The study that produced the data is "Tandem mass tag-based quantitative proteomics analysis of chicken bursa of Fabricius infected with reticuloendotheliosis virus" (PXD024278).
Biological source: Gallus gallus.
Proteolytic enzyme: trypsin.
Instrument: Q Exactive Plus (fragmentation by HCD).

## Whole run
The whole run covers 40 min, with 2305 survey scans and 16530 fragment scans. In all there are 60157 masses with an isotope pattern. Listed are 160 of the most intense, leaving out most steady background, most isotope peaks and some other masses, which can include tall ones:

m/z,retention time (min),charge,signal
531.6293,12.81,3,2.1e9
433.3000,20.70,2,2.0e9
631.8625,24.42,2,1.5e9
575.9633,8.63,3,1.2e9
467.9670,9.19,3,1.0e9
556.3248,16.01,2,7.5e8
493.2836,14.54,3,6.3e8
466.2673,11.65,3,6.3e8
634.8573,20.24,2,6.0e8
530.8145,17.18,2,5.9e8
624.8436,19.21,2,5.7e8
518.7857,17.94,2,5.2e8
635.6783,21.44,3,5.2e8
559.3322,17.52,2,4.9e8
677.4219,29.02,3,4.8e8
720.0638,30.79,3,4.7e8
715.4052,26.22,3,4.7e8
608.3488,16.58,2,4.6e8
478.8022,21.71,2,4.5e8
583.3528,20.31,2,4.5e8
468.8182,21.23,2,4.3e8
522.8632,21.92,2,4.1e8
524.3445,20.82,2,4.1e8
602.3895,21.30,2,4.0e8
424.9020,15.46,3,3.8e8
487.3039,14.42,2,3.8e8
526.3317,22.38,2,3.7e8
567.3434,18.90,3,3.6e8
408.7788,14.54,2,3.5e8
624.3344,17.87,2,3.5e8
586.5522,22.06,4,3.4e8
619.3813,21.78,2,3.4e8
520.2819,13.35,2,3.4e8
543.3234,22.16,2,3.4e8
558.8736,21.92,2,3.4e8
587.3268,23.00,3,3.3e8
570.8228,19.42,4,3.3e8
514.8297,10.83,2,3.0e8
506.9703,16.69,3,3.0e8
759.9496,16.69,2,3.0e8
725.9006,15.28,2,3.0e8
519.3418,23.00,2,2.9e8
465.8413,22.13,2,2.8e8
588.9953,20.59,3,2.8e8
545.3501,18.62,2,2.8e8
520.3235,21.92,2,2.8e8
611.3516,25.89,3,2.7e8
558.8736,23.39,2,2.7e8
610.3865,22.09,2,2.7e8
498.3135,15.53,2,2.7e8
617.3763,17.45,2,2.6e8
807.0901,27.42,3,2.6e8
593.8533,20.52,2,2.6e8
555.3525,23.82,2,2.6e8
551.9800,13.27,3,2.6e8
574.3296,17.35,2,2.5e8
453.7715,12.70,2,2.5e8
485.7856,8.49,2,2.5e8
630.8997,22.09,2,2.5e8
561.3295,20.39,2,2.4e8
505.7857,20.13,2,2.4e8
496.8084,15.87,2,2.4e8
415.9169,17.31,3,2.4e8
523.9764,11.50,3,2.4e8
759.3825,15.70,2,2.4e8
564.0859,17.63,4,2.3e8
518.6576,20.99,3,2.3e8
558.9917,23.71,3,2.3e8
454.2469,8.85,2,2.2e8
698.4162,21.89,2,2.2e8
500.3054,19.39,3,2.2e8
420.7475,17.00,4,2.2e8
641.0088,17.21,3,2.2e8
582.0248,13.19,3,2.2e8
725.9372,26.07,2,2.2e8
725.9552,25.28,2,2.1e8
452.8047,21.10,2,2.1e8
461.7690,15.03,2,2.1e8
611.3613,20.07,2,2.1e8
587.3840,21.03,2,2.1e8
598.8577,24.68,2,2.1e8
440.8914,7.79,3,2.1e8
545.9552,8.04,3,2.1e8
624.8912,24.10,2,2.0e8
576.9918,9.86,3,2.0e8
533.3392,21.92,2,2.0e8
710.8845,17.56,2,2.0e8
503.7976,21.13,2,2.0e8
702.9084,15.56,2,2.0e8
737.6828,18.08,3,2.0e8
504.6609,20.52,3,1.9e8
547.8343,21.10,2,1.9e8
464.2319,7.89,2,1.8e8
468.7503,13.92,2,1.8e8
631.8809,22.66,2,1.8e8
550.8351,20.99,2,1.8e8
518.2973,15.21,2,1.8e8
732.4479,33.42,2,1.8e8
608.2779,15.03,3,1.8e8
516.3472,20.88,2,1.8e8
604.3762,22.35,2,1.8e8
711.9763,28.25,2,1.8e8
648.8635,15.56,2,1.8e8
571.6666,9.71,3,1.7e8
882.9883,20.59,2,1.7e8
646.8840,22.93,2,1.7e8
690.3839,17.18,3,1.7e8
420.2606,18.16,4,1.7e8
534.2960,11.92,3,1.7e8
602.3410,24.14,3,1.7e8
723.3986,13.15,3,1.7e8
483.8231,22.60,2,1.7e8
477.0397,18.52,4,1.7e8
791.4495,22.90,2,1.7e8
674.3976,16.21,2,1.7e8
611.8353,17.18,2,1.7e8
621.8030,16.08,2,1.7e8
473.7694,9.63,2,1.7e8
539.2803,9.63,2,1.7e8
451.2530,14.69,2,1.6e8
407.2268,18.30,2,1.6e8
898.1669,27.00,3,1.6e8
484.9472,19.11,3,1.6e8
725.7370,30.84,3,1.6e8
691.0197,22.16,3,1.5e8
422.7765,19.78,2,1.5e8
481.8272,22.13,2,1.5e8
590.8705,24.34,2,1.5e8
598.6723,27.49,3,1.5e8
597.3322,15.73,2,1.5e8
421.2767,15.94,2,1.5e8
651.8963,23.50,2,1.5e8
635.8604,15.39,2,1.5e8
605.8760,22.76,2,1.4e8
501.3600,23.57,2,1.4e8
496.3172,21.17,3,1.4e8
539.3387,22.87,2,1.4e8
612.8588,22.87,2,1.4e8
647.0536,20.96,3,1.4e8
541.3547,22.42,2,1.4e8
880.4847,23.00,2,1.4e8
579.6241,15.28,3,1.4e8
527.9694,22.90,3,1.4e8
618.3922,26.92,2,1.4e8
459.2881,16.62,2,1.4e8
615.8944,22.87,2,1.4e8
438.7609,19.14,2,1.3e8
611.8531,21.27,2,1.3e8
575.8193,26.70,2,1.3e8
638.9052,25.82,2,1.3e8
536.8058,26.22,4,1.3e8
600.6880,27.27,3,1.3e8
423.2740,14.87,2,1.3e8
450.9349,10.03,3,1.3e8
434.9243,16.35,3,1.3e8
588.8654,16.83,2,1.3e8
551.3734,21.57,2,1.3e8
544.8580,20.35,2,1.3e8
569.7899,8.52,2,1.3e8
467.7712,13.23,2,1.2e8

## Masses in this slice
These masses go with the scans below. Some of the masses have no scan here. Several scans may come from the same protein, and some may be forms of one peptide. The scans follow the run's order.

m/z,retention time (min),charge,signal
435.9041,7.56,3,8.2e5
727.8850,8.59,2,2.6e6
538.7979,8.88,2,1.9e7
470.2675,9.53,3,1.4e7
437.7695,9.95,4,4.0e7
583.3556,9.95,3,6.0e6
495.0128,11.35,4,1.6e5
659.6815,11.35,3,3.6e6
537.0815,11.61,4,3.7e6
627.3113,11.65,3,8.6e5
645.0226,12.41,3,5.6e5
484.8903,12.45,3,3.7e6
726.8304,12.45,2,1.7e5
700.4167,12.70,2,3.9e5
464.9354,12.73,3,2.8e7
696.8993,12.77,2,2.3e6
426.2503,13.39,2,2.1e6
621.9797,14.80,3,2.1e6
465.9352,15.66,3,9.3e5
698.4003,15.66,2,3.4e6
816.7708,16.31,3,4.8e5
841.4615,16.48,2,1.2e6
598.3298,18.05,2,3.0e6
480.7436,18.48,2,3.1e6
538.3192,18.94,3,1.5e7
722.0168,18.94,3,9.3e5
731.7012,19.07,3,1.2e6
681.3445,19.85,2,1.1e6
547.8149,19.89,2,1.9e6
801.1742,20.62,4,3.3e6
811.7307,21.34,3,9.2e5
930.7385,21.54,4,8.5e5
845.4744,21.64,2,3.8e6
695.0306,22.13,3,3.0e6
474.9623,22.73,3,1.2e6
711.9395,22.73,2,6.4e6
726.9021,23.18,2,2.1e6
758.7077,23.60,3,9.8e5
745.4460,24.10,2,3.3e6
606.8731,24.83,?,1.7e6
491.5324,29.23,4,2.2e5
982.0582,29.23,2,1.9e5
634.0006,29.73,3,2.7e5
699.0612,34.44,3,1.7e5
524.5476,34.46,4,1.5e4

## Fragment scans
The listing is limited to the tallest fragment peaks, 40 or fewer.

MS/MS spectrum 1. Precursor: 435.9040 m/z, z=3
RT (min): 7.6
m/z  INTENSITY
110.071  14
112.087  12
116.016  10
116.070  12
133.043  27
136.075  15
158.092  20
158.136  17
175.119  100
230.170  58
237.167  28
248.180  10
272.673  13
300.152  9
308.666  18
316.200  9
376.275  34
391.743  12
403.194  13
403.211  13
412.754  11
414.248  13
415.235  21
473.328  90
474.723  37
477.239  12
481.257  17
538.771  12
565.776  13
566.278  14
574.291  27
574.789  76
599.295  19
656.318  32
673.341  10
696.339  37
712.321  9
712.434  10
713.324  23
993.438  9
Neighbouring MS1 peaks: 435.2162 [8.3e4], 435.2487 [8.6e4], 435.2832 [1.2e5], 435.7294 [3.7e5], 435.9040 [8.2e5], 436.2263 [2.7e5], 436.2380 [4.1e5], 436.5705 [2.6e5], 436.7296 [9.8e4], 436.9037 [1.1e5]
Sequence: [+229.1629]-DRDGC[+57.0215]PK[+229.1629]
Reliability: 0.99
From: PHD finger protein 5A (PHF5A, E1BV20)
Fragment ions: [(112.087, "imm(R-NH3)"), (133.043, "imm(C(cam))"), (230.170, "whole tag"), (237.167, "y2++"), (300.152, "b3-NH3++"), (308.666, "b3++"), (376.275, "y1"), (403.211, "y5++"), (473.328, "y2"), (481.257, "y6++"), (599.295, "b3-NH3"), (656.318, "b4-NH3"), (673.341, "b4")]

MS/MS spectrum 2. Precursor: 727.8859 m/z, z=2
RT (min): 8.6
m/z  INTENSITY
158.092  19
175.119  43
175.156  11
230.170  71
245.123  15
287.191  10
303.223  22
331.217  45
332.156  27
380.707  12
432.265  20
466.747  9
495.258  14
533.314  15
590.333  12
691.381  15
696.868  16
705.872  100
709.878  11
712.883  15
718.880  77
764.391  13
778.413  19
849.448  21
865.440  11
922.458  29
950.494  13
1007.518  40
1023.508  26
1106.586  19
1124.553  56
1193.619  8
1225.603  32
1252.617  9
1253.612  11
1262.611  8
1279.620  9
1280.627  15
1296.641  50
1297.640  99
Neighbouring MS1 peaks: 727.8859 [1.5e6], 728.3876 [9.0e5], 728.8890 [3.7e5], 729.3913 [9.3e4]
Sequence: [+229.1629]-TTTGTSATGVSSR
Reliability: 0.99
From: Histone-lysine N-methyltransferase (KMT2A, A0A8V0ZWT3)
Fragment ions: [(158.092, "y1-NH3"), (175.119, "y1"), (230.170, "whole tag"), (245.123, "y2-NH3"), (303.223, "a1"), (331.217, "b1"), (332.156, "y3-NH3"), (432.265, "b2"), (533.314, "b3"), (590.333, "b4"), (691.381, "b5"), (718.880, "parent-H2O++"), (764.391, "y8"), (778.413, "b6"), (849.448, "b7"), (865.440, "y9"), (922.458, "y10"), (950.494, "b8"), (1007.518, "b9"), (1023.508, "y11"), (1106.586, "b10"), (1124.553, "y12"), (1193.619, "b11")]

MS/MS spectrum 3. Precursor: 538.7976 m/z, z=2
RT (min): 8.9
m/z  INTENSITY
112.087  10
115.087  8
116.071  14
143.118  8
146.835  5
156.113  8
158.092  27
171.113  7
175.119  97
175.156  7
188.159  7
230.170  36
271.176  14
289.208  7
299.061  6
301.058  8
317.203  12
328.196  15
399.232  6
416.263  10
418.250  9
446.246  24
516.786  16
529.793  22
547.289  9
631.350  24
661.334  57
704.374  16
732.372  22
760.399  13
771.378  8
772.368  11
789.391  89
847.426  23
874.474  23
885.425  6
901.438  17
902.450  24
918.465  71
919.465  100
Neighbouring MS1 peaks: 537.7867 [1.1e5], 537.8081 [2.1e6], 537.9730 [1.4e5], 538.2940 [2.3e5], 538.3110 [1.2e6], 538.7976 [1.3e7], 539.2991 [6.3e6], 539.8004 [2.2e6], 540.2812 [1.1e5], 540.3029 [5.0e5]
Sequence: [+229.1629]-SETNAGLR
Reliability: 0.99
From: Caldesmon 1 (CALD1, A0A8V0YSR1)
Fragment ions: [(112.087, "imm(R-NH3)"), (143.118, "internal GL-CO"), (158.092, "y1-NH3"), (171.113, "internal GL"), (175.119, "y1"), (230.170, "whole tag"), (271.176, "y2-NH3"), (289.208, "a1"), (317.203, "b1"), (328.196, "y3-NH3"), (399.232, "y4-NH3"), (416.263, "y4"), (418.250, "a2"), (446.246, "b2"), (529.793, "parent-H2O++"), (547.289, "b3"), (631.350, "y6"), (661.334, "b4"), (704.374, "a5"), (732.372, "b5"), (760.399, "y7"), (771.378, "b6-H2O"), (772.368, "b6-NH3"), (789.391, "b6")]

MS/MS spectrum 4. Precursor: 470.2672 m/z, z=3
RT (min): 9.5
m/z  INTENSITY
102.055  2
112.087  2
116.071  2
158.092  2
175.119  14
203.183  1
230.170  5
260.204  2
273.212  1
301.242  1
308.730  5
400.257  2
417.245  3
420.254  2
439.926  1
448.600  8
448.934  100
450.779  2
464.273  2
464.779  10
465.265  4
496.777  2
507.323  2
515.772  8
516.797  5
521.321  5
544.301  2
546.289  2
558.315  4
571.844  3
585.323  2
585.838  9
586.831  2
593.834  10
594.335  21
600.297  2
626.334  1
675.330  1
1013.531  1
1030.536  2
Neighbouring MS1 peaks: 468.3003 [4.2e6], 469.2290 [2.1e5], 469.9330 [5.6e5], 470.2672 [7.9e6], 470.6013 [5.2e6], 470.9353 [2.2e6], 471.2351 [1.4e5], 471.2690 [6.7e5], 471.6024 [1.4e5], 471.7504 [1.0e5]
Sequence: [+229.1629]-M[+15.9949]K[+229.1629]EEIER
Reliability: 0.90
From: Caldesmon 1 (CALD1, A0A8V0YSR1)
Fragment ions: [(102.055, "imm(E)"), (112.087, "imm(R-NH3)"), (158.092, "y1-NH3"), (175.119, "y1"), (230.170, "whole tag"), (417.245, "y3"), (448.934, "parent-CH4SO+++"), (496.777, "b4++"), (516.797, "y6++"), (546.289, "y4"), (675.330, "y5")]

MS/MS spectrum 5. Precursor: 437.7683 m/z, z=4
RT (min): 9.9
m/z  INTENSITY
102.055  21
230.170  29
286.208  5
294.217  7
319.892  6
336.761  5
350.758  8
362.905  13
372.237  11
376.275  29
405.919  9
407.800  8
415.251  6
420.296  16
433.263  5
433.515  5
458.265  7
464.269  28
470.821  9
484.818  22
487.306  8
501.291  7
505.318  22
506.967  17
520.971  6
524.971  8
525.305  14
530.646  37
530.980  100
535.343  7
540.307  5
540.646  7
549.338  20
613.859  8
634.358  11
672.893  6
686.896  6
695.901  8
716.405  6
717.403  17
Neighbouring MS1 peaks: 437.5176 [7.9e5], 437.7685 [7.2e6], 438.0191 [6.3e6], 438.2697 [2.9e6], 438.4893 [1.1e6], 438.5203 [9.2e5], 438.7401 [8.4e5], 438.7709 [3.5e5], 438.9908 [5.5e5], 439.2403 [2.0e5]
Sequence: [+229.1629]-K[+229.1629]IREEEEK[+229.1629]
Reliability: 0.99
From: Caldesmon 1 (CALD1, A0A8V0YSR1)
Fragment ions: [(102.055, "imm(E)"), (230.170, "whole tag"), (286.208, "b3+++"), (294.217, "b1++"), (350.758, "b2++"), (372.237, "b5+++"), (376.275, "y1"), (415.251, "b6+++"), (420.296, "b3-NH3++"), (433.263, "parent-H2O++++"), (433.515, "parent-NH3++++"), (458.265, "b7+++"), (484.818, "b4-NH3++"), (487.306, "y2-H2O"), (505.318, "y2"), (549.338, "b5-NH3++"), (613.859, "b6-NH3++"), (634.358, "y3"), (686.896, "b7++")]

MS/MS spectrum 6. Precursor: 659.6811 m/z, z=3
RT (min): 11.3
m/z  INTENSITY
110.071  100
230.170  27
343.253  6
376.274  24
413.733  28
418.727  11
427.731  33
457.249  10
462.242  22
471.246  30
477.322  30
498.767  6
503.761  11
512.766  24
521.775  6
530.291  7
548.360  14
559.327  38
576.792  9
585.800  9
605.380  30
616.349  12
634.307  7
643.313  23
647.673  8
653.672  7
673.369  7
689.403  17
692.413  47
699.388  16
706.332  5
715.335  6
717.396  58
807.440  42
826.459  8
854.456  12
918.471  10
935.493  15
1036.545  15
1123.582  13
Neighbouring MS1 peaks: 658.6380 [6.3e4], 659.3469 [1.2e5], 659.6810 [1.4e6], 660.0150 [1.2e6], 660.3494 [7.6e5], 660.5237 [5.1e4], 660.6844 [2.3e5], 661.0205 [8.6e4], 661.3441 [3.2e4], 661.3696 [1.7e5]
Sequence: [+229.1629]-LTN[+0.9840]GTHSTQDSGATK[+229.1629]
Reliability: 0.98
From: Niban apoptosis regulator 2 (FAM129B, A0A8V1AM04)
Fragment ions: [(110.071, "imm(H)"), (230.170, "whole tag"), (343.253, "b1"), (376.274, "y1"), (418.727, "b6-H2O++"), (427.731, "b6++"), (462.242, "b7-H2O++"), (471.246, "b7++"), (477.322, "y2"), (512.766, "b8-H2O++"), (521.775, "b8++"), (548.360, "y3"), (559.327, "b3"), (576.792, "b9-H2O++"), (585.800, "b9++"), (605.380, "y4"), (616.349, "b4"), (634.307, "b10-H2O++"), (643.313, "b10++"), (653.672, "parent-H2O+++"), (689.403, "a5"), (692.413, "y5"), (699.388, "b5-H2O"), (706.332, "b12-H2O++"), (715.335, "b12++"), (717.396, "b5"), (807.440, "y6"), (826.459, "a6"), (854.456, "b6"), (918.471, "y7-NH3"), (935.493, "y7"), (1036.545, "y8"), (1123.582, "y9")]

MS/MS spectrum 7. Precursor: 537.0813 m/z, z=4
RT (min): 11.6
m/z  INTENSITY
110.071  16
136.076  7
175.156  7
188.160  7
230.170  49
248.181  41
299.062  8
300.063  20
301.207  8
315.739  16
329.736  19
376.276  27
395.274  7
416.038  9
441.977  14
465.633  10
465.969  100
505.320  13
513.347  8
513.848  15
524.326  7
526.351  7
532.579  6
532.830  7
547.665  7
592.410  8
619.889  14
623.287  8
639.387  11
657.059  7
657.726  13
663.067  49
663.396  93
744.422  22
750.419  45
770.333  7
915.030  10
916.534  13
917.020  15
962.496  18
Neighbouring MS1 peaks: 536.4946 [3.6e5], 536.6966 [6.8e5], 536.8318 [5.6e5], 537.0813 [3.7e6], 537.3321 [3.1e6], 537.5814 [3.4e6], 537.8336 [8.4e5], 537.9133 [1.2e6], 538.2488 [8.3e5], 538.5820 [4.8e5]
Sequence: [+229.1629]-AK[+229.1629]PAK[+229.1629]PDSSAEK[+229.1629]
Reliability: 0.99
From: Microtubule associated protein 1S (MAP1S, A0A8V1AF10)
Fragment ions: [(230.170, "whole tag"), (301.207, "b1"), (329.736, "b2++"), (376.276, "y1"), (395.274, "b5+++"), (465.969, "b7+++"), (505.320, "y2"), (526.351, "internal K[+229.1629]PA"), (532.579, "parent-H2O++++"), (532.830, "parent-NH3++++"), (547.665, "b10+++"), (592.410, "b5++"), (663.396, "y4"), (744.422, "y10++"), (750.419, "y5"), (962.496, "y7")]

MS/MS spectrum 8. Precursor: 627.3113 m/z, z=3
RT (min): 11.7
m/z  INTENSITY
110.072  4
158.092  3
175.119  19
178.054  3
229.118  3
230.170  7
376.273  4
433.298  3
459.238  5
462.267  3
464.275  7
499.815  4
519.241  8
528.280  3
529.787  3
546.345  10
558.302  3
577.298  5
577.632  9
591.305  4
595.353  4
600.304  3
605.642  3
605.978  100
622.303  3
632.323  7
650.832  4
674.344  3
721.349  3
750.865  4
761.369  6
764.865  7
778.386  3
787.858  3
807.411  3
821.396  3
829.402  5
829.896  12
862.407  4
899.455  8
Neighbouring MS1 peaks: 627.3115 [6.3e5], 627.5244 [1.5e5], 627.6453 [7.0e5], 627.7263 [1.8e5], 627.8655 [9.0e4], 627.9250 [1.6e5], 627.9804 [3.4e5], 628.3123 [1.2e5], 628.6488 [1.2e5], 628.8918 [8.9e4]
Sequence: [+229.1629]-C[+57.0215]ELERPQM[+15.9949]ESSIR
Reliability: 0.99
From: Niban apoptosis regulator 2 (FAM129B, A0A8V1AM04)
Fragment ions: [(158.092, "y1-NH3"), (175.119, "y1"), (230.170, "whole tag"), (459.238, "b5++"), (462.267, "y4"), (519.241, "b2"), (528.280, "internal ELER"), (591.305, "y5"), (605.978, "parent-CH4SO+++"), (632.323, "b3"), (674.344, "y6-CH4SO"), (761.369, "b4"), (787.858, "b11-H2O++"), (899.455, "b5-H2O")]

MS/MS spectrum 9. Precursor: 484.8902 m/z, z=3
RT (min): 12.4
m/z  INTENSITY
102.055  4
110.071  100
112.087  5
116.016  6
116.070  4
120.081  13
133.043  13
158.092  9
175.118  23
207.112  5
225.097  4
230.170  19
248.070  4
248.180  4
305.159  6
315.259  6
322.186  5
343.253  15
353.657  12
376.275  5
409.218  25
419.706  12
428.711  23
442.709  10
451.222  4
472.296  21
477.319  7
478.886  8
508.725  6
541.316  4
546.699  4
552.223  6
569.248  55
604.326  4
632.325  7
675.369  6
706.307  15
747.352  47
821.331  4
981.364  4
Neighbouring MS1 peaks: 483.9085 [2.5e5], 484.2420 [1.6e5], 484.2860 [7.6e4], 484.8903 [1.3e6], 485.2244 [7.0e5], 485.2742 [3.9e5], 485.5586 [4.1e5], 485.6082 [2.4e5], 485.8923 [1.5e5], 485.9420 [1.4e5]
Sequence: [+229.1629]-LEC[+57.0215]DHC[+57.0215]SFR
Reliability: 0.99
From: Chromosome alignment-maintaining phosphoprotein 1 (CHAMP1, A0A8V0YM97)
Fragment ions: [(102.055, "imm(E)"), (110.071, "imm(H)"), (112.087, "imm(R-NH3)"), (120.081, "imm(F)"), (133.043, "imm(C(cam))"), (158.092, "y1-NH3"), (175.118, "y1"), (230.170, "whole tag"), (248.070, "internal C[+57.0215]S"), (305.159, "y2-NH3"), (315.259, "a1"), (322.186, "y2"), (343.253, "b1"), (353.657, "y5++"), (409.218, "y3"), (442.709, "b5++"), (472.296, "b2"), (478.886, "parent-H2O+++"), (546.699, "y8-H2O++"), (552.223, "y4-NH3"), (569.248, "y4"), (604.326, "a3"), (632.325, "b3"), (706.307, "y5"), (747.352, "b4"), (821.331, "y6"), (981.364, "y7")]

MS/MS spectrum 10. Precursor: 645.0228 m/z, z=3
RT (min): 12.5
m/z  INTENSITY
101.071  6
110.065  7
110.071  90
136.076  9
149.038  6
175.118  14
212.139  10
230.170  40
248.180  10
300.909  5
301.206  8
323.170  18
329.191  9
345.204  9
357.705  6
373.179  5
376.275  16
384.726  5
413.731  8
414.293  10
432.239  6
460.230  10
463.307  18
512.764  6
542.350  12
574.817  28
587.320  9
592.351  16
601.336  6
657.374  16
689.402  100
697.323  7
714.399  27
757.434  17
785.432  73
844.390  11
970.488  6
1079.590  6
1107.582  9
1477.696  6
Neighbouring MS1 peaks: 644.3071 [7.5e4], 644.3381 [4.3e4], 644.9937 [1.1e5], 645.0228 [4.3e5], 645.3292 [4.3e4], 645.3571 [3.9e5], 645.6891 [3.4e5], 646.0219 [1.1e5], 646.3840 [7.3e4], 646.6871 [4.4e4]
Sequence: [+229.1629]-ALQDGAPPQHPESK[+229.1629]
Reliability: 0.99
From: Deoxyguanosine kinase (DGUOK, A0A8V0ZF03)
Fragment ions: [(101.071, "imm(Q)"), (110.071, "imm(H)"), (230.170, "whole tag"), (301.206, "b1"), (323.170, "internal PPQ"), (345.204, "y4++"), (376.275, "y1"), (413.731, "y5++"), (414.293, "b2"), (460.230, "internal PPQH"), (463.307, "y2"), (542.350, "b3"), (574.817, "y8++"), (592.351, "y3"), (601.336, "y9-H2O++"), (657.374, "b4"), (689.402, "y4"), (714.399, "b5"), (757.434, "a6"), (785.432, "b6")]

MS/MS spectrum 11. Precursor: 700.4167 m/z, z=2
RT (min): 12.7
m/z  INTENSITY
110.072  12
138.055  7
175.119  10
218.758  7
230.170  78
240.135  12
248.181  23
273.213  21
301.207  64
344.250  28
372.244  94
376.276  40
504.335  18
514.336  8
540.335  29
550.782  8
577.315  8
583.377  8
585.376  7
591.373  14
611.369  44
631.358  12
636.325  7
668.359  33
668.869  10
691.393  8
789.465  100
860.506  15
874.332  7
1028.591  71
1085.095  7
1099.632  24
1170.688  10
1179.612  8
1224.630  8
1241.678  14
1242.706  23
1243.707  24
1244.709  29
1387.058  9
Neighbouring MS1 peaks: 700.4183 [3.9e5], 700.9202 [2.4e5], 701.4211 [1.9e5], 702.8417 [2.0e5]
Sequence: [+229.1629]-AAPAAPTSGAK[+229.1629]
Reliability: 0.99
From: Niban apoptosis regulator 2 (FAM129B, A0A8V1AM04)
Fragment ions: [(230.170, "whole tag"), (240.135, "internal APA"), (273.213, "a1"), (301.207, "b1"), (344.250, "a2"), (372.244, "b2"), (376.276, "y1"), (504.335, "y3"), (540.335, "b4"), (583.377, "a5"), (591.373, "y4"), (611.369, "b5"), (789.465, "y6"), (860.506, "y7"), (1028.591, "y9"), (1099.632, "y10")]

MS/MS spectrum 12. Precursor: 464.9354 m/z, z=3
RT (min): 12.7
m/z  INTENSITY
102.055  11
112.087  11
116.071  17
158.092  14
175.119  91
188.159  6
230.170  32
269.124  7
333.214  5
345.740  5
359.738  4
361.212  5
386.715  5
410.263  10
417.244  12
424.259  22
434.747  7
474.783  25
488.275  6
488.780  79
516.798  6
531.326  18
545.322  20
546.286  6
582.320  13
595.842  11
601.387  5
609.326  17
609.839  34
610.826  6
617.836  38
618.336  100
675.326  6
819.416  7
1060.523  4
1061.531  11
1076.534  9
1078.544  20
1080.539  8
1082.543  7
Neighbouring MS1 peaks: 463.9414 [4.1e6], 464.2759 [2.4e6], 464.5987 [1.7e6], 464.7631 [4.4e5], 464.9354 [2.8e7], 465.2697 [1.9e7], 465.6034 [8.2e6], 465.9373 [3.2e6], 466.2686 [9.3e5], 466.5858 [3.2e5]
Relative to scan 4, the neutral mass is about 16.00 Da lighter. The peaks in common include scan 4's y1, y3, y4, y5 and y6++. Shifted by that mass, divided by the ion's charge: scan 4's b4++ to 488.780.
Sequence: [+229.1629]-MK[+229.1629]EEIER
Reliability: 0.99
From: Caldesmon 1 (CALD1, A0A8V0YSR1)
Fragment ions: [(102.055, "imm(E)"), (112.087, "imm(R-NH3)"), (158.092, "y1-NH3"), (175.119, "y1"), (230.170, "whole tag"), (333.214, "a1"), (359.738, "b2++"), (361.212, "b1"), (417.244, "y3"), (424.259, "b3++"), (488.780, "b4++"), (516.798, "y6++"), (545.322, "b5++"), (546.286, "y4"), (609.839, "b6++"), (675.326, "y5")]

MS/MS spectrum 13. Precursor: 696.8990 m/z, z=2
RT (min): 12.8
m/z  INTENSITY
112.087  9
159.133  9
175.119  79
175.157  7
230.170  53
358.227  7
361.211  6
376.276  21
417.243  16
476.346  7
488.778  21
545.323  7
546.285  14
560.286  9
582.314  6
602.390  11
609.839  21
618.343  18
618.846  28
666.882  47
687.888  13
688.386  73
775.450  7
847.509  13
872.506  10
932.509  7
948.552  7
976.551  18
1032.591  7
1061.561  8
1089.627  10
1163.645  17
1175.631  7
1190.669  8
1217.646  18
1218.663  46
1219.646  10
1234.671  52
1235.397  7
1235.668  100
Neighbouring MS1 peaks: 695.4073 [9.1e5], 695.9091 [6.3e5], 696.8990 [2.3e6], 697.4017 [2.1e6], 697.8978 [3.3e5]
The same neutral mass as scan 12, in a different charge state and at about the same time. Shared peaks include that scan's b1, b4++, b5++, b6++, y1, y3 and y4.
Sequence: [+229.1629]-MK[+229.1629]EEIER
Reliability: 0.90
From: Caldesmon 1 (CALD1, A0A8V0YSR1)
Fragment ions: [(112.087, "imm(R-NH3)"), (175.119, "y1"), (230.170, "whole tag"), (361.211, "b1"), (417.243, "y3"), (488.778, "b4++"), (545.323, "b5++"), (546.285, "y4"), (609.839, "b6++"), (687.888, "parent-H2O++"), (688.386, "parent-NH3++"), (847.509, "b3"), (948.552, "a4"), (976.551, "b4"), (1032.591, "y6"), (1089.627, "b5"), (1218.663, "b6")]

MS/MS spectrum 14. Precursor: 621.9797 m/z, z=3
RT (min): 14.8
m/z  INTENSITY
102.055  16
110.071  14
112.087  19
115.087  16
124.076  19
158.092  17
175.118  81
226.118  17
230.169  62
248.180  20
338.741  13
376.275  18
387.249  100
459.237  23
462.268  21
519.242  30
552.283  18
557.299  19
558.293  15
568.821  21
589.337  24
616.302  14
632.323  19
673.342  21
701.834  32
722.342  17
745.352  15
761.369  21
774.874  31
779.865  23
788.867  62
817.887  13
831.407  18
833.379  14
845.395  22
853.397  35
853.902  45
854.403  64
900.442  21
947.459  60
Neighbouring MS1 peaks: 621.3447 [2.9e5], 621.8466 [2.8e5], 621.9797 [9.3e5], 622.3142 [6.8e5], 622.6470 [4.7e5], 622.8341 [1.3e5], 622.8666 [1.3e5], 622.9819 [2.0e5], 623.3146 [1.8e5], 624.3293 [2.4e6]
Against scan 8, this peptide measures about 15.99 Da lighter. Shared peaks include scan 8's b2, b3, b4, b5++, y1 and y4.
Sequence: [+229.1629]-C[+57.0215]ELERPQMESSIR
Reliability: 0.99
From: Niban apoptosis regulator 2 (FAM129B, A0A8V1AM04)
Fragment ions: [(102.055, "imm(E)"), (112.087, "imm(R-NH3)"), (158.092, "y1-NH3"), (175.118, "y1"), (226.118, "internal PQ"), (230.169, "whole tag"), (459.237, "b5++"), (462.268, "y4"), (519.242, "b2"), (552.283, "y9++"), (616.302, "parent-NH3+++"), (632.323, "b3"), (673.342, "y11++"), (701.834, "b9++"), (722.342, "y6"), (745.352, "b10++"), (761.369, "b4"), (779.865, "b11-H2O++"), (788.867, "b11++"), (833.379, "y7-NH3"), (900.442, "b5-NH3"), (947.459, "y8")]

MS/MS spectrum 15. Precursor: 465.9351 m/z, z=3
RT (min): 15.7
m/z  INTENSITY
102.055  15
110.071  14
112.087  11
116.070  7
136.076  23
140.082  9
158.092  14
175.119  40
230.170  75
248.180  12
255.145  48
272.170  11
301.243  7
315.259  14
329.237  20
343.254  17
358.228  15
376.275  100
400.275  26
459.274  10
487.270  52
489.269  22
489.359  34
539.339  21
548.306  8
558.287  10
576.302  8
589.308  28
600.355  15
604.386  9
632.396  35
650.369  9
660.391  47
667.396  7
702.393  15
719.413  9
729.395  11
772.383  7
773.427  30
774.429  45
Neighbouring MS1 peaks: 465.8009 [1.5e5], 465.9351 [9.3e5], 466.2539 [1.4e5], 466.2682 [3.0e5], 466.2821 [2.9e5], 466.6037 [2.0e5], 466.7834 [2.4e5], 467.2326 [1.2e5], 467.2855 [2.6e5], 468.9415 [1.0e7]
Sequence: [+229.1629]-QEIEQYK[+229.1629]
Reliability: 0.99
From: Interferon induced protein 35 (IFI35, A0A8V0ZNC1)
Fragment ions: [(102.055, "imm(E)"), (136.076, "imm(Y)"), (230.170, "whole tag"), (358.228, "b1"), (376.275, "y1"), (459.274, "a2"), (487.270, "b2"), (539.339, "y2"), (600.355, "b3"), (650.369, "y3-NH3"), (667.396, "y3"), (729.395, "b4")]

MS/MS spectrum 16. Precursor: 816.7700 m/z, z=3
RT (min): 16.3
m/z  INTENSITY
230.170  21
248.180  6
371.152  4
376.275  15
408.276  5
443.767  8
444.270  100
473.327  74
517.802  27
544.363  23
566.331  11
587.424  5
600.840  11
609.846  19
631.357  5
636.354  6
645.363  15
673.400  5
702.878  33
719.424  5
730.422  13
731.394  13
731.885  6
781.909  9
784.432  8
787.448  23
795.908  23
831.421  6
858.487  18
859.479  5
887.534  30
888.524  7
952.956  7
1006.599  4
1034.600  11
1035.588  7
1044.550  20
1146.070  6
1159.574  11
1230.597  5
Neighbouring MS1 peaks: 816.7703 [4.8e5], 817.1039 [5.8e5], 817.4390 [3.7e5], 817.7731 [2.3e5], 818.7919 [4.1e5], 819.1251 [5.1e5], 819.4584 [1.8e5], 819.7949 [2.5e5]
Sequence: [+229.1629]-K[+229.1629]AGGDFPSAN[+0.9840]GEAGGEAPK[+229.1629]
Reliability: 0.99
From: DnaJ heat shock protein family (Hsp40) member B12 (DNAJB12, A0A8V0ZII3)
Fragment ions: [(230.170, "whole tag"), (371.152, "internal PSAN[+0.9840]"), (376.275, "y1"), (444.270, "b5++"), (473.327, "y2"), (517.802, "b6++"), (544.363, "y3"), (566.331, "b7++"), (587.424, "b1"), (600.840, "b8-H2O++"), (609.846, "b8++"), (636.354, "b9-H2O++"), (645.363, "b9++"), (673.400, "y4"), (702.878, "b10++"), (730.422, "y5"), (731.394, "b11++"), (787.448, "y6"), (795.908, "b12++"), (831.421, "b13++"), (858.487, "y7"), (887.534, "b5"), (1006.599, "a6"), (1034.600, "b6"), (1044.550, "y9"), (1159.574, "y10")]

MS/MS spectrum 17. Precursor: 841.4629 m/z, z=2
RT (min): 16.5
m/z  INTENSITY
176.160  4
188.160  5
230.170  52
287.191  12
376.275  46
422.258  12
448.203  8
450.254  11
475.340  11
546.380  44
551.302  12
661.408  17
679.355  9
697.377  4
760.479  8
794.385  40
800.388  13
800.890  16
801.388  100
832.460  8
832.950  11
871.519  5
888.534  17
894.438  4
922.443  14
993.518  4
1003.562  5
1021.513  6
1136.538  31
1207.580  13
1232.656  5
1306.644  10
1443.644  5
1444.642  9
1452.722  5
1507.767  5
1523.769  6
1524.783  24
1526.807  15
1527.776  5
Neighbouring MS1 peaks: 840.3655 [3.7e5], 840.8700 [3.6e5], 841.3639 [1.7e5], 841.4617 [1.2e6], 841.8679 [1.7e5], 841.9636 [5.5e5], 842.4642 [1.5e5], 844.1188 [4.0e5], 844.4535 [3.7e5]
Sequence: [+229.1629]-GYTQDQVDAVK[+229.1629]
Reliability: 0.99
From: DnaJ heat shock protein family (Hsp40) member B12 (DNAJB12, A0A8V0ZII3)
Fragment ions: [(230.170, "whole tag"), (287.191, "b1"), (376.275, "y1"), (422.258, "a2"), (450.254, "b2"), (475.340, "y2"), (546.380, "y3"), (551.302, "b3"), (661.408, "y4"), (679.355, "b4"), (760.479, "y5"), (794.385, "b5"), (832.460, "parent-H2O++"), (832.950, "parent-NH3++"), (888.534, "y6"), (922.443, "b6"), (993.518, "a7"), (1003.562, "y7"), (1021.513, "b7"), (1136.538, "b8"), (1207.580, "b9"), (1232.656, "y9"), (1306.644, "b10")]

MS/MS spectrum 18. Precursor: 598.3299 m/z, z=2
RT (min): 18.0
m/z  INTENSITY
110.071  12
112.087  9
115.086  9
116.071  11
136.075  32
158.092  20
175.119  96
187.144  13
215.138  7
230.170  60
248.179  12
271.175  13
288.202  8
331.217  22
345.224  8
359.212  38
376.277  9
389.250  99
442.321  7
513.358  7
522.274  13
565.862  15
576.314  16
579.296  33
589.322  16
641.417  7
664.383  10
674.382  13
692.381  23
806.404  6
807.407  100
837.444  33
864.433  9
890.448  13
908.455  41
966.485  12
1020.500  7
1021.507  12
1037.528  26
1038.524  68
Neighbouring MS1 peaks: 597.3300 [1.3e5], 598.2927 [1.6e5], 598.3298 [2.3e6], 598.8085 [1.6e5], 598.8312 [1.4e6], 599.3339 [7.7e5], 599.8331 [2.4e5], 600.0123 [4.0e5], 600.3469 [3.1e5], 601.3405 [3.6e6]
Sequence: [+229.1629]-EYGIDTIR
Reliability: 0.99
From: leucine--tRNA ligase (LARS2, A0A8V0YV38)
Fragment ions: [(112.087, "imm(R-NH3)"), (136.075, "imm(Y)"), (158.092, "y1-NH3"), (175.119, "y1"), (187.144, "internal TI-CO"), (215.138, "internal TI"), (230.170, "whole tag"), (271.175, "y2-NH3"), (288.202, "y2"), (331.217, "a1"), (359.212, "b1"), (389.250, "y3"), (522.274, "b2"), (579.296, "b3"), (589.322, "parent-H2O++"), (664.383, "a4"), (674.382, "y6"), (692.381, "b4"), (807.407, "b5"), (837.444, "y7"), (890.448, "b6-H2O"), (908.455, "b6")]

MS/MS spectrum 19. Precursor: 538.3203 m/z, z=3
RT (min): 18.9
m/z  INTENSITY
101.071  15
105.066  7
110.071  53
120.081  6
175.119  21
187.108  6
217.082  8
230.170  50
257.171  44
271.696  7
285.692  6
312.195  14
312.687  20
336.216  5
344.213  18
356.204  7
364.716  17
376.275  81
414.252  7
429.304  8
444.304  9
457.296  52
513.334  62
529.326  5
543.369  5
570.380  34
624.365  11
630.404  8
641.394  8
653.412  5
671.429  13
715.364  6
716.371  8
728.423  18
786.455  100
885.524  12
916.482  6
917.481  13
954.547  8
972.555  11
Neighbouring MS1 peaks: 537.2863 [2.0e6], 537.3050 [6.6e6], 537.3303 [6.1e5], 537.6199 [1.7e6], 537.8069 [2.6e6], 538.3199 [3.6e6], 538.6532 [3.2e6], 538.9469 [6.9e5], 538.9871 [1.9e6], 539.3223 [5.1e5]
Sequence: [+229.1629]-NLITDVSQHK[+229.1629]
Reliability: 0.99
From: Microtubule associated protein 1S (MAP1S, A0A8V1AF10)
Fragment ions: [(101.071, "imm(Q)"), (110.071, "imm(H)"), (187.108, "internal VS"), (217.082, "internal TD"), (230.170, "whole tag"), (257.171, "y2++"), (312.687, "y3-NH3++"), (344.213, "b1"), (356.204, "y4-NH3++"), (364.716, "y4++"), (376.275, "y1"), (414.252, "y5++"), (429.304, "a2"), (457.296, "b2"), (513.334, "y2"), (570.380, "b3"), (624.365, "y3-NH3"), (641.394, "y3"), (653.412, "b4-H2O"), (671.429, "b4"), (728.423, "y4"), (786.455, "b5"), (885.524, "b6"), (954.547, "b7-H2O"), (972.555, "b7")]

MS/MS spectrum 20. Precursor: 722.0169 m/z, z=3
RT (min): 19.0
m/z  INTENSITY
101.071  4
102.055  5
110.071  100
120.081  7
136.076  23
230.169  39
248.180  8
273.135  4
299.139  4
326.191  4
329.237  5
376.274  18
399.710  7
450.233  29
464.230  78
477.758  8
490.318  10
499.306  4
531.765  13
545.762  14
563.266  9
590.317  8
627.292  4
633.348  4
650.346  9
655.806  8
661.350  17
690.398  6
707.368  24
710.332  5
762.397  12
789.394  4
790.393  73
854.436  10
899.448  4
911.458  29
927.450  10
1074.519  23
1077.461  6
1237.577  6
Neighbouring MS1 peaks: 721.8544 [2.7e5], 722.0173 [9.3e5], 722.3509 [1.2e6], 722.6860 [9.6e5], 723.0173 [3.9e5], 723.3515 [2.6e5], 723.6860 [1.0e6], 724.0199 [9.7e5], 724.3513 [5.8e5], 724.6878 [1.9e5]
Sequence: [+229.1629]-VTC[+57.0215]AEHYYGFGC[+57.0215]NK[+229.1629]
Reliability: 0.99
From: Delta-like protein (JAG1, E1BTW5)
Fragment ions: [(102.055, "imm(E)"), (110.071, "imm(H)"), (120.081, "imm(F)"), (136.076, "imm(Y)"), (230.169, "whole tag"), (329.237, "b1"), (376.274, "y1"), (464.230, "b6++"), (490.318, "y2"), (545.762, "b7++"), (590.317, "b3"), (627.292, "b8++"), (650.346, "y3"), (655.806, "b9++"), (661.350, "b4"), (707.368, "y4"), (762.397, "a5"), (790.393, "b5"), (854.436, "y5"), (911.458, "y6"), (927.450, "b6"), (1074.519, "y7"), (1237.577, "y8")]

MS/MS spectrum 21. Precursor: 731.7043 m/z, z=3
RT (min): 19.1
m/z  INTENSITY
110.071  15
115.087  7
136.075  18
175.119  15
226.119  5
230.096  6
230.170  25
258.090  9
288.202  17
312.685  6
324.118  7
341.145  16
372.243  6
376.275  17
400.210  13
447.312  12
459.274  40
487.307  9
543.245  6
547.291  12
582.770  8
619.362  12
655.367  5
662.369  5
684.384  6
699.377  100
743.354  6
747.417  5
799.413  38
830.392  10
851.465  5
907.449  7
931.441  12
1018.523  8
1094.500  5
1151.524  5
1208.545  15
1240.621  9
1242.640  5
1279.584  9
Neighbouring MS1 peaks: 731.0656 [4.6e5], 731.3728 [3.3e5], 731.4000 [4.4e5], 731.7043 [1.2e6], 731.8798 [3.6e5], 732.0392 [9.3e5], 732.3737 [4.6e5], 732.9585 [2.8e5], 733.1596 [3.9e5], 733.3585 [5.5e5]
Sequence: [+229.1629]-GSIHSQSSSFTEAEIDIR
Reliability: 0.60
Next best: another sequence or form (0.40)
From: Protein MON2 homolog (MON2, A0A8V0YIJ1), if the peptide is right
Fragment ions: [(110.071, "imm(H)"), (175.119, "y1"), (230.170, "whole tag"), (288.202, "y2"), (312.685, "b4++"), (487.307, "b3"), (699.377, "y6-NH3"), (830.392, "b14-H2O++")]

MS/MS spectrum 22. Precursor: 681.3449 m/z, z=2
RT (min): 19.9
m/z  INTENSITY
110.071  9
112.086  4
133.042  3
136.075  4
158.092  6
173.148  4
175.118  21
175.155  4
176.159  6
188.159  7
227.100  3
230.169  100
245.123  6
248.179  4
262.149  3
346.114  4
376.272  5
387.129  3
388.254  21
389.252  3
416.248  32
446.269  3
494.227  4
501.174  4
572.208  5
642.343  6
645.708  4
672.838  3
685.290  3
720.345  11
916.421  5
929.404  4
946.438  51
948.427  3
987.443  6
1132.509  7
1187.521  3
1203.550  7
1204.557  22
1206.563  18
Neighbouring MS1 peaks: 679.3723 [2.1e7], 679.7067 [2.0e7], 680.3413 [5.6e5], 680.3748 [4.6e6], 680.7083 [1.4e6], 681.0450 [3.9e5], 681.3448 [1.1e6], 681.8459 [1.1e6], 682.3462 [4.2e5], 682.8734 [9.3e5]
Sequence: [+229.1629]-WPEC[+57.0215]NALSR
Reliability: 0.99
From: N-alpha-acetyltransferase 25, NatB auxiliary subunit (NAA25, A0A1D5P768)
Fragment ions: [(112.086, "imm(R-NH3)"), (133.042, "imm(C(cam))"), (158.092, "y1-NH3"), (175.118, "y1"), (227.100, "internal PE"), (230.169, "whole tag"), (245.123, "y2-NH3"), (262.149, "y2"), (346.114, "internal C[+57.0215]NA"), (387.129, "internal PEC[+57.0215]"), (388.254, "a1"), (416.248, "b1"), (446.269, "y4"), (501.174, "internal PEC[+57.0215]N"), (572.208, "internal PEC[+57.0215]NA"), (642.343, "b3"), (672.838, "parent-NH3++"), (720.345, "y6"), (916.421, "b5"), (929.404, "y8-NH3"), (946.438, "y8"), (987.443, "b6")]

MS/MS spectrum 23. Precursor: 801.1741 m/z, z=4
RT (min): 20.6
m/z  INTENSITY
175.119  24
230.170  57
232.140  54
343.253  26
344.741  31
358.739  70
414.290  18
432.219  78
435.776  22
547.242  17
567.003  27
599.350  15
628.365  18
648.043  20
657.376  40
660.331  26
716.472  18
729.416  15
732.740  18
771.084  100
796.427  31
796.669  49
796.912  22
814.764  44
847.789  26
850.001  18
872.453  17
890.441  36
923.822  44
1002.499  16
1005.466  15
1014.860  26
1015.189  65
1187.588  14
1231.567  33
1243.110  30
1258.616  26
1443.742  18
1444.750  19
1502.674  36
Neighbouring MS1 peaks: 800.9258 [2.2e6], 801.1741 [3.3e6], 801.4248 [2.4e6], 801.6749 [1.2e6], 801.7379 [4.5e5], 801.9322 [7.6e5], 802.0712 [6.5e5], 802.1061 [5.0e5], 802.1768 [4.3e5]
Sequence: [+229.1629]-K[+229.1629]EPGPTEGSK[+229.1629]PSSPEDMVLDAEGR with an M+1 precursor
Reliability: 0.99
From: Microtubule associated protein 1S (MAP1S, A0A8V1AF10)
Fragment ions: [(175.119, "y1"), (230.170, "whole tag"), (232.140, "y2"), (358.739, "b2++"), (432.219, "y4"), (435.776, "b4++"), (547.242, "y5"), (567.003, "b10+++"), (599.350, "b7++"), (628.365, "b12+++"), (657.376, "b13+++"), (660.331, "y6"), (716.472, "b2"), (732.740, "b15+++"), (771.084, "b16+++"), (796.427, "parent-H2O++++"), (796.669, "parent-NH3++++"), (814.764, "b17+++"), (847.789, "b18+++"), (850.001, "b10++"), (890.441, "y8"), (923.822, "b20+++"), (1002.499, "y17++"), (1005.466, "y9"), (1231.567, "y11"), (1243.110, "y22++"), (1502.674, "y14")]

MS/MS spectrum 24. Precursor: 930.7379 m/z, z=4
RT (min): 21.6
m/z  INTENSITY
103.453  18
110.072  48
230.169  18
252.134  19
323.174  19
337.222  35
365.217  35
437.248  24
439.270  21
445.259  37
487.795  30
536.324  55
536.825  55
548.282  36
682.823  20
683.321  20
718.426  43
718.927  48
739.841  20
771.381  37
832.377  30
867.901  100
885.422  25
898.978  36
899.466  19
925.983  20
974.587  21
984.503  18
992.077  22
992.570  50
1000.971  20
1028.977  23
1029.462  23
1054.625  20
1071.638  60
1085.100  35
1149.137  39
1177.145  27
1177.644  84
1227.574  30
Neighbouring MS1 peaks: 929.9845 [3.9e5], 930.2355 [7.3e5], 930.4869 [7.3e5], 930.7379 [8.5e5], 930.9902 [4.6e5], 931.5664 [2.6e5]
Sequence: [+229.1629]-GGTPGGDGGVGGEHGGAGGAPPAGPQPPGLPPPPAALRPR with an M+3 precursor
Reliability: 0.90
From: GIPC PDZ domain containing family member 1 (GIPC1, A0A8V0XKL1)
Fragment ions: [(110.072, "imm(H)"), (230.169, "whole tag"), (252.134, "internal PPG"), (365.217, "internal PPGL"), (439.270, "y8++"), (445.259, "b3"), (487.795, "y9++"), (536.324, "y10++"), (536.825, "y10++ iso1"), (548.282, "internal PPAGPQ"), (682.823, "b14++"), (683.321, "b14++ iso1"), (718.426, "y14++"), (718.927, "y14++ iso1"), (739.841, "b16++"), (771.381, "b7"), (832.377, "b19++"), (867.901, "b20++"), (885.422, "b9"), (974.587, "y9"), (1028.977, "b24++"), (1071.638, "y10"), (1177.145, "y26++"), (1177.644, "y26++ iso1"), (1227.574, "b13")]

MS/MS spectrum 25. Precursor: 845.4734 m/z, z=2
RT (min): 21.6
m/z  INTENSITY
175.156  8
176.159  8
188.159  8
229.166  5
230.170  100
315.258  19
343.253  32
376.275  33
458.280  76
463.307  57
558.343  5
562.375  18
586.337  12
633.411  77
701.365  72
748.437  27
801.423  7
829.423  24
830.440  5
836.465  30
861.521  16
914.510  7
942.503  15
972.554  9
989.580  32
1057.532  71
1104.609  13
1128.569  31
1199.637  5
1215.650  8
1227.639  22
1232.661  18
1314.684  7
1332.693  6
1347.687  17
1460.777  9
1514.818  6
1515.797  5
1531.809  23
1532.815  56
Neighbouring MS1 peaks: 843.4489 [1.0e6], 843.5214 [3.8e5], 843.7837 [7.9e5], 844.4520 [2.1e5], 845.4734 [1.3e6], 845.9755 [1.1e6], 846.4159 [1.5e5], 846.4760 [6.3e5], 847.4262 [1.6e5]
Sequence: [+229.1629]-LPNWQMEVSK[+229.1629]
Reliability: 0.65
Next best: another sequence or form (0.35)
From: KLF transcription factor 10 (KLF10, A0A8V0Y7H8), if the peptide is right
Fragment ions: [(230.170, "whole tag"), (315.258, "a1"), (343.253, "b1"), (376.275, "y1"), (463.307, "y2"), (562.375, "y3"), (836.465, "parent-H2O++"), (1128.569, "b7"), (1199.637, "a8"), (1227.639, "b8"), (1347.687, "y9")]

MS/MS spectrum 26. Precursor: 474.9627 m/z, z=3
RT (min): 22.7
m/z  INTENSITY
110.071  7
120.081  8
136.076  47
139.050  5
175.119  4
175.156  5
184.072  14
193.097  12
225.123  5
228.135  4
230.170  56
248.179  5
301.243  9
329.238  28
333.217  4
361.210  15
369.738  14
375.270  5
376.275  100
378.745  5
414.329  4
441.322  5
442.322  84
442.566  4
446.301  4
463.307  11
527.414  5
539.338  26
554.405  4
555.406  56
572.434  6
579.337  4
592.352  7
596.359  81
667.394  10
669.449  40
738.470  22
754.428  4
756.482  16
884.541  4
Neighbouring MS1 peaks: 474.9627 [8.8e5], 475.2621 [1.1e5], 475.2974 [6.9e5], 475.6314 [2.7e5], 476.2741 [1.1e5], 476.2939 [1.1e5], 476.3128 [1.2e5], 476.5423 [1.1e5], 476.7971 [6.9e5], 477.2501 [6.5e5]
Sequence: [+229.1629]-VLINSAGYK[+229.1629]
Reliability: 0.99
From: Niban apoptosis regulator 2 (FAM129B, A0A8V1AM04)
Fragment ions: [(136.076, "imm(Y)"), (228.135, "internal IN"), (230.170, "whole tag"), (301.243, "a1"), (329.238, "b1"), (376.275, "y1"), (414.329, "a2"), (442.322, "b2"), (527.414, "a3"), (539.338, "y2"), (555.406, "b3"), (579.337, "y3-NH3"), (596.359, "y3"), (667.394, "y4"), (669.449, "b4"), (738.470, "b5-H2O"), (754.428, "y5"), (756.482, "b5"), (884.541, "b7")]

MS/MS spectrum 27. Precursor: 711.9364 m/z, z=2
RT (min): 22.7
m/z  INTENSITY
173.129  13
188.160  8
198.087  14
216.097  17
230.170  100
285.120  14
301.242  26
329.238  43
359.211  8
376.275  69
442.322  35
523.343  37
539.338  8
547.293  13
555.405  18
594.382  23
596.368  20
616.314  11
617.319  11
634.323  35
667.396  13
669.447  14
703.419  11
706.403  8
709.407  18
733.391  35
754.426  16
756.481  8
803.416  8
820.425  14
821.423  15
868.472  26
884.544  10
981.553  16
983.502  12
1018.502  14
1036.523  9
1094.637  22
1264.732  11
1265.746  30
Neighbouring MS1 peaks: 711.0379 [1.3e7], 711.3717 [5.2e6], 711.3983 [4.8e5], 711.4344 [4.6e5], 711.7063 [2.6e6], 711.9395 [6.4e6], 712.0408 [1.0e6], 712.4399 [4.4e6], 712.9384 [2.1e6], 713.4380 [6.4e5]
Same neutral mass as scan 26, in a different charge state and at about the same time. The peaks in common include that scan's b3, b4, b5, b7, y1, y2, y4 and y5.
Sequence: [+229.1629]-VLINSAGYK[+229.1629]
Reliability: 0.99
From: Niban apoptosis regulator 2 (FAM129B, A0A8V1AM04)
Fragment ions: [(198.087, "internal SAG-H2O"), (216.097, "internal SAG"), (230.170, "whole tag"), (301.242, "a1"), (329.238, "b1"), (376.275, "y1"), (442.322, "b2"), (539.338, "y2"), (555.405, "b3"), (667.396, "y4"), (669.447, "b4"), (703.419, "parent-NH3++"), (754.426, "y5"), (756.481, "b5"), (868.472, "y6"), (884.544, "b7"), (981.553, "y7"), (1094.637, "y8")]
Probably co-isolated: [+229.1629]-ETSSVSQSISDADAFK[+229.1629] (3+, m/z 710.70): y2 523.343, b3 547.293, y3 594.382, b4 634.323, y4 709.407, b5 733.391, b6 820.425

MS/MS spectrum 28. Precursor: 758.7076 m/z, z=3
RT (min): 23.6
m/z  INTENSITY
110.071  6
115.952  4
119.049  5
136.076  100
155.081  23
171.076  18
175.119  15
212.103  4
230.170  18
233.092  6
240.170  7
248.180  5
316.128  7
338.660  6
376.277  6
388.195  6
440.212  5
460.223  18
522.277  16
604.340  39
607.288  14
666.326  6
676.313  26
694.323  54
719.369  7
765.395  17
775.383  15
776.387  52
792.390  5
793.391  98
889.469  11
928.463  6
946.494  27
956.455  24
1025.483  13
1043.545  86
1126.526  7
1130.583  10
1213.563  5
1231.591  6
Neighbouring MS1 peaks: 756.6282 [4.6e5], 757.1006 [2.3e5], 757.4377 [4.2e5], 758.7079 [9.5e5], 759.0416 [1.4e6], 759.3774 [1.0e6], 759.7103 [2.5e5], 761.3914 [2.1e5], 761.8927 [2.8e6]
Sequence: [+229.1629]-DDFSVYSTSPGIGDTQTVR
Reliability: 0.99
From: Neutrophil cytosol factor 4 (NCF4, A0A1D5NVK9)
Fragment ions: [(136.076, "imm(Y)"), (155.081, "internal PG"), (175.119, "y1"), (230.170, "whole tag"), (440.212, "internal PGIGD"), (460.223, "b2"), (522.277, "y10++"), (604.340, "y5"), (607.288, "b3"), (666.326, "a4"), (676.313, "b4-H2O"), (694.323, "b4"), (719.369, "y6"), (765.395, "a5"), (775.383, "b5-H2O"), (776.387, "y7"), (793.391, "b5"), (889.469, "y8"), (928.463, "a6"), (946.494, "y9"), (956.455, "b6"), (1025.483, "b7-H2O"), (1043.545, "y10"), (1126.526, "b8-H2O"), (1130.583, "y11"), (1213.563, "b9-H2O")]

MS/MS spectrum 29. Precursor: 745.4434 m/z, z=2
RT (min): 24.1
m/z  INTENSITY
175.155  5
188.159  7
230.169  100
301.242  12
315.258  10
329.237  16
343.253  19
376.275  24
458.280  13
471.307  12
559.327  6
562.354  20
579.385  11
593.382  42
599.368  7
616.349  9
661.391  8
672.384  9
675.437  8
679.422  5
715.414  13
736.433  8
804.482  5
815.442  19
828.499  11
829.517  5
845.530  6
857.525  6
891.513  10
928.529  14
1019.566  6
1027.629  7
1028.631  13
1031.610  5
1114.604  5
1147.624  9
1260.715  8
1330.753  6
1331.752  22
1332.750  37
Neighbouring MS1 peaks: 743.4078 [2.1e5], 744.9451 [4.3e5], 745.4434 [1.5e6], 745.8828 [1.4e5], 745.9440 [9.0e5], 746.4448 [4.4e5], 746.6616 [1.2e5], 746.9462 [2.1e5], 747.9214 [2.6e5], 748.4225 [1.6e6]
Sequence: [+229.1629]-LQQSEIWK[+229.1629]
Reliability: 0.99
From: Heparan sulfate 2-O-sulfotransferase 1 (HS2ST1, Q76KB1)
Fragment ions: [(230.169, "whole tag"), (315.258, "a1"), (343.253, "b1"), (376.275, "y1"), (471.307, "b2"), (562.354, "y2"), (599.368, "b3"), (675.437, "y3"), (736.433, "parent-H2O++"), (804.482, "y4"), (815.442, "b5"), (891.513, "y5"), (928.529, "b6"), (1019.566, "y6"), (1114.604, "b7"), (1147.624, "y7")]

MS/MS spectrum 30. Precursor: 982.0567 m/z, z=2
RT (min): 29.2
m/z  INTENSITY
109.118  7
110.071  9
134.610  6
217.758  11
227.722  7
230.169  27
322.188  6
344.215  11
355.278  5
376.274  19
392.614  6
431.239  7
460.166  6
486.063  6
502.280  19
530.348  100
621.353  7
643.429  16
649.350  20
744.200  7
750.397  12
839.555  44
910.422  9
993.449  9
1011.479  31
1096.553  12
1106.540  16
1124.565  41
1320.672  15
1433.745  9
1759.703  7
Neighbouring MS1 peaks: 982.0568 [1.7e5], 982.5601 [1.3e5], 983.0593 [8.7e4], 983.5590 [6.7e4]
Sequence: [+229.1629]-NSAFTC[+57.0215]TLPVLPGK[+229.1629]
Reliability: 0.99
From: Neutrophil cytosol factor 4 (NCF4, A0A1D5NVK9)
Fragment ions: [(230.169, "whole tag"), (344.215, "b1"), (376.274, "y1"), (431.239, "b2"), (502.280, "b3"), (530.348, "y3"), (621.353, "a4"), (643.429, "y4"), (649.350, "b4"), (750.397, "b5"), (839.555, "y6"), (910.422, "b6"), (993.449, "b7-H2O"), (1011.479, "b7"), (1106.540, "b8-H2O"), (1124.565, "b8"), (1320.672, "b10"), (1433.745, "b11")]

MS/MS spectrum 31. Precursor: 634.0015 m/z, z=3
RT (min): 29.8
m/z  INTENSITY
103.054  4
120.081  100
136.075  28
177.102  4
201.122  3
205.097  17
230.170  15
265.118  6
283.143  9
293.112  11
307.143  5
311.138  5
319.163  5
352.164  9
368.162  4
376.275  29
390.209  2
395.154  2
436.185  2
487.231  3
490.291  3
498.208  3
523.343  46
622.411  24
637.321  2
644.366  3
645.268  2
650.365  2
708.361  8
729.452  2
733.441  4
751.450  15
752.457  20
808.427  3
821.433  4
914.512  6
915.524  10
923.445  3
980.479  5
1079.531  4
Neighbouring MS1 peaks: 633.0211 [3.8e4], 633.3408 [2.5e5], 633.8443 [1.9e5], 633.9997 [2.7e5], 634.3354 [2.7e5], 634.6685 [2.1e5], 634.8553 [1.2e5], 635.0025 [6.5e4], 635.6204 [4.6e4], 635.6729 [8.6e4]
Sequence: [+229.1629]-M[+15.9949]LM[+15.9949]ALVGDSALFNTR
Reliability: 0.99
From: Cytosolic phospholipase A2 (PLA2G4A, P49147)
Fragment ions: [(120.081, "imm(F)"), (230.170, "whole tag"), (390.209, "y3"), (490.291, "b2"), (637.321, "b3"), (644.366, "b4-CH4SO"), (650.365, "y5"), (708.361, "b4"), (808.427, "y7"), (821.433, "b5"), (923.445, "y8"), (980.479, "y9"), (1079.531, "y10")]

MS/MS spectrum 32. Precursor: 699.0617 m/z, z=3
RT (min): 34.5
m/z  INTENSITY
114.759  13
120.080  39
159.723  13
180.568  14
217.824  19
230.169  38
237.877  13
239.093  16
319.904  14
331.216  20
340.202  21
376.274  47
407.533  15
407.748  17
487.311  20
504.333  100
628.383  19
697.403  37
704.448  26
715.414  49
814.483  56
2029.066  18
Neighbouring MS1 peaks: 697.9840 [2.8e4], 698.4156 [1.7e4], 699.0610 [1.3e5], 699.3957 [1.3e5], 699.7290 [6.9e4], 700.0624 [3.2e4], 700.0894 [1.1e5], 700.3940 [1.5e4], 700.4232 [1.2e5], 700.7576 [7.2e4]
Sequence: [+229.1629]-TPLSSVLSDFDSIQK[+229.1629]
Reliability: 0.99
From: separase (ESPL1, A0A8V1A5U2)
Fragment ions: [(120.080, "imm(F)"), (230.169, "whole tag"), (331.216, "b1"), (376.274, "y1"), (487.311, "y2-NH3"), (504.333, "y2"), (628.383, "b4"), (697.403, "b5-H2O"), (704.448, "y4"), (715.414, "b5"), (814.483, "b6")]

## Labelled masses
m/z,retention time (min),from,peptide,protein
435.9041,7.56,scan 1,[+229.1629]-DRDGC[+57.0215]PK[+229.1629],PHF5A
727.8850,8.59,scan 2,[+229.1629]-TTTGTSATGVSSR,KMT2A
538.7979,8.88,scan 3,[+229.1629]-SETNAGLR,CALD1
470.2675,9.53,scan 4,[+229.1629]-M[+15.9949]K[+229.1629]EEIER,CALD1
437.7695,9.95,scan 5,[+229.1629]-K[+229.1629]IREEEEK[+229.1629],CALD1
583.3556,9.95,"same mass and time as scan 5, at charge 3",[+229.1629]-K[+229.1629]IREEEEK[+229.1629],CALD1
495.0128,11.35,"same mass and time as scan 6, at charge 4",[+229.1629]-LTN[+0.9840]GTHSTQDSGATK[+229.1629],FAM129B
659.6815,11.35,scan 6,[+229.1629]-LTN[+0.9840]GTHSTQDSGATK[+229.1629],FAM129B
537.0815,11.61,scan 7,[+229.1629]-AK[+229.1629]PAK[+229.1629]PDSSAEK[+229.1629],MAP1S
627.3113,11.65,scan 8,[+229.1629]-C[+57.0215]ELERPQM[+15.9949]ESSIR,FAM129B
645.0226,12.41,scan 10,[+229.1629]-ALQDGAPPQHPESK[+229.1629],DGUOK
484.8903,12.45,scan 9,[+229.1629]-LEC[+57.0215]DHC[+57.0215]SFR,CHAMP1
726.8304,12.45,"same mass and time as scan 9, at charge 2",[+229.1629]-LEC[+57.0215]DHC[+57.0215]SFR,CHAMP1
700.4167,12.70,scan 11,[+229.1629]-AAPAAPTSGAK[+229.1629],FAM129B
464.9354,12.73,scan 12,[+229.1629]-MK[+229.1629]EEIER,CALD1
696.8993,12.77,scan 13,[+229.1629]-MK[+229.1629]EEIER,CALD1
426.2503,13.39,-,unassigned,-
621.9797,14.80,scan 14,[+229.1629]-C[+57.0215]ELERPQMESSIR,FAM129B
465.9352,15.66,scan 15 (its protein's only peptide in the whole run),[+229.1629]-QEIEQYK[+229.1629],IFI35 (rests on one peptide)
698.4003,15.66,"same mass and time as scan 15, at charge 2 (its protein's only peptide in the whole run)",[+229.1629]-QEIEQYK[+229.1629],IFI35 (rests on one peptide)
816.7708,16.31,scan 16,[+229.1629]-K[+229.1629]AGGDFPSAN[+0.9840]GEAGGEAPK[+229.1629],DNAJB12
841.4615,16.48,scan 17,[+229.1629]-GYTQDQVDAVK[+229.1629],DNAJB12
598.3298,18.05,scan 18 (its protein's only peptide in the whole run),[+229.1629]-EYGIDTIR,LARS2 (rests on one peptide)
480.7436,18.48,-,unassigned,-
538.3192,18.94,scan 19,[+229.1629]-NLITDVSQHK[+229.1629],MAP1S
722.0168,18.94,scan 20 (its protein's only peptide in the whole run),[+229.1629]-VTC[+57.0215]AEHYYGFGC[+57.0215]NK[+229.1629],JAG1 (rests on one peptide)
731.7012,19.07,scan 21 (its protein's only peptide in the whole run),[+229.1629]-GSIHSQSSSFTEAEIDIR (uncertain),"MON2, if the peptide is right (rests on one peptide)"
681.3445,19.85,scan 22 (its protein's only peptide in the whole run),[+229.1629]-WPEC[+57.0215]NALSR,NAA25 (rests on one peptide)
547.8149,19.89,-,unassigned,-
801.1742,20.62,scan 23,[+229.1629]-K[+229.1629]EPGPTEGSK[+229.1629]PSSPEDMVLDAEGR with an M+1 precursor,MAP1S
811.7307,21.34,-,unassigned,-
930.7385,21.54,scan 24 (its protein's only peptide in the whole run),[+229.1629]-GGTPGGDGGVGGEHGGAGGAPPAGPQPPGLPPPPAALRPR with an M+3 precursor,GIPC1 (rests on one peptide)
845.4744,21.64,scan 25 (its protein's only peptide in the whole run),[+229.1629]-LPNWQMEVSK[+229.1629] (uncertain),"KLF10, if the peptide is right (rests on one peptide)"
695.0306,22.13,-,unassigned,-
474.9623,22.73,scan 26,[+229.1629]-VLINSAGYK[+229.1629],FAM129B
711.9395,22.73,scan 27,[+229.1629]-VLINSAGYK[+229.1629],FAM129B
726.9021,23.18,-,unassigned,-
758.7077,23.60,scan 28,[+229.1629]-DDFSVYSTSPGIGDTQTVR,NCF4
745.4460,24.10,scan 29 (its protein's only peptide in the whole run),[+229.1629]-LQQSEIWK[+229.1629],HS2ST1 (rests on one peptide)
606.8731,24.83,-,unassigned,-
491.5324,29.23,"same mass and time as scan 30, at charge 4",[+229.1629]-NSAFTC[+57.0215]TLPVLPGK[+229.1629],NCF4
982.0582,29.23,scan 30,[+229.1629]-NSAFTC[+57.0215]TLPVLPGK[+229.1629],NCF4
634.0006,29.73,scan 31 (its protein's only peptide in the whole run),[+229.1629]-M[+15.9949]LM[+15.9949]ALVGDSALFNTR,PLA2G4A (rests on one peptide)
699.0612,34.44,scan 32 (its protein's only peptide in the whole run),[+229.1629]-TPLSSVLSDFDSIQK[+229.1629],ESPL1 (rests on one peptide)
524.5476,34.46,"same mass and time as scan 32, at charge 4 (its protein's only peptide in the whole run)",[+229.1629]-TPLSSVLSDFDSIQK[+229.1629],ESPL1 (rests on one peptide)

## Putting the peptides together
- Scans 3, 4, 5, 12 and 13: 3 peptides of Caldesmon 1 (CALD1, A0A8V0YSR1). These scans cover residues 553-560, 563-569 and 759-766 of its 772 residues.
- Scans 6, 8, 11, 14, 26 and 27: 4 peptides of Niban apoptosis regulator 2 (FAM129B, A0A8V1AM04). These scans cover residues 157-165, 336-348, 715-729 and 757-767 of its 940 residues.
- Scans 7, 19 and 23: 3 peptides of Microtubule associated protein 1S (MAP1S, A0A8V1AF10). These scans cover residues 109-118, 567-578 and 697-720 of its 1316 residues.
- Scans 16 and 17: 2 peptides of DnaJ heat shock protein family (Hsp40) member B12 (DNAJB12, A0A8V0ZII3). These scans cover residues 79-108 of its 380 residues.
- Scans 28 and 30: 2 peptides of Neutrophil cytosol factor 4 (NCF4, A0A1D5NVK9). These scans cover residues 79-92 and 330-348 of its 350 residues.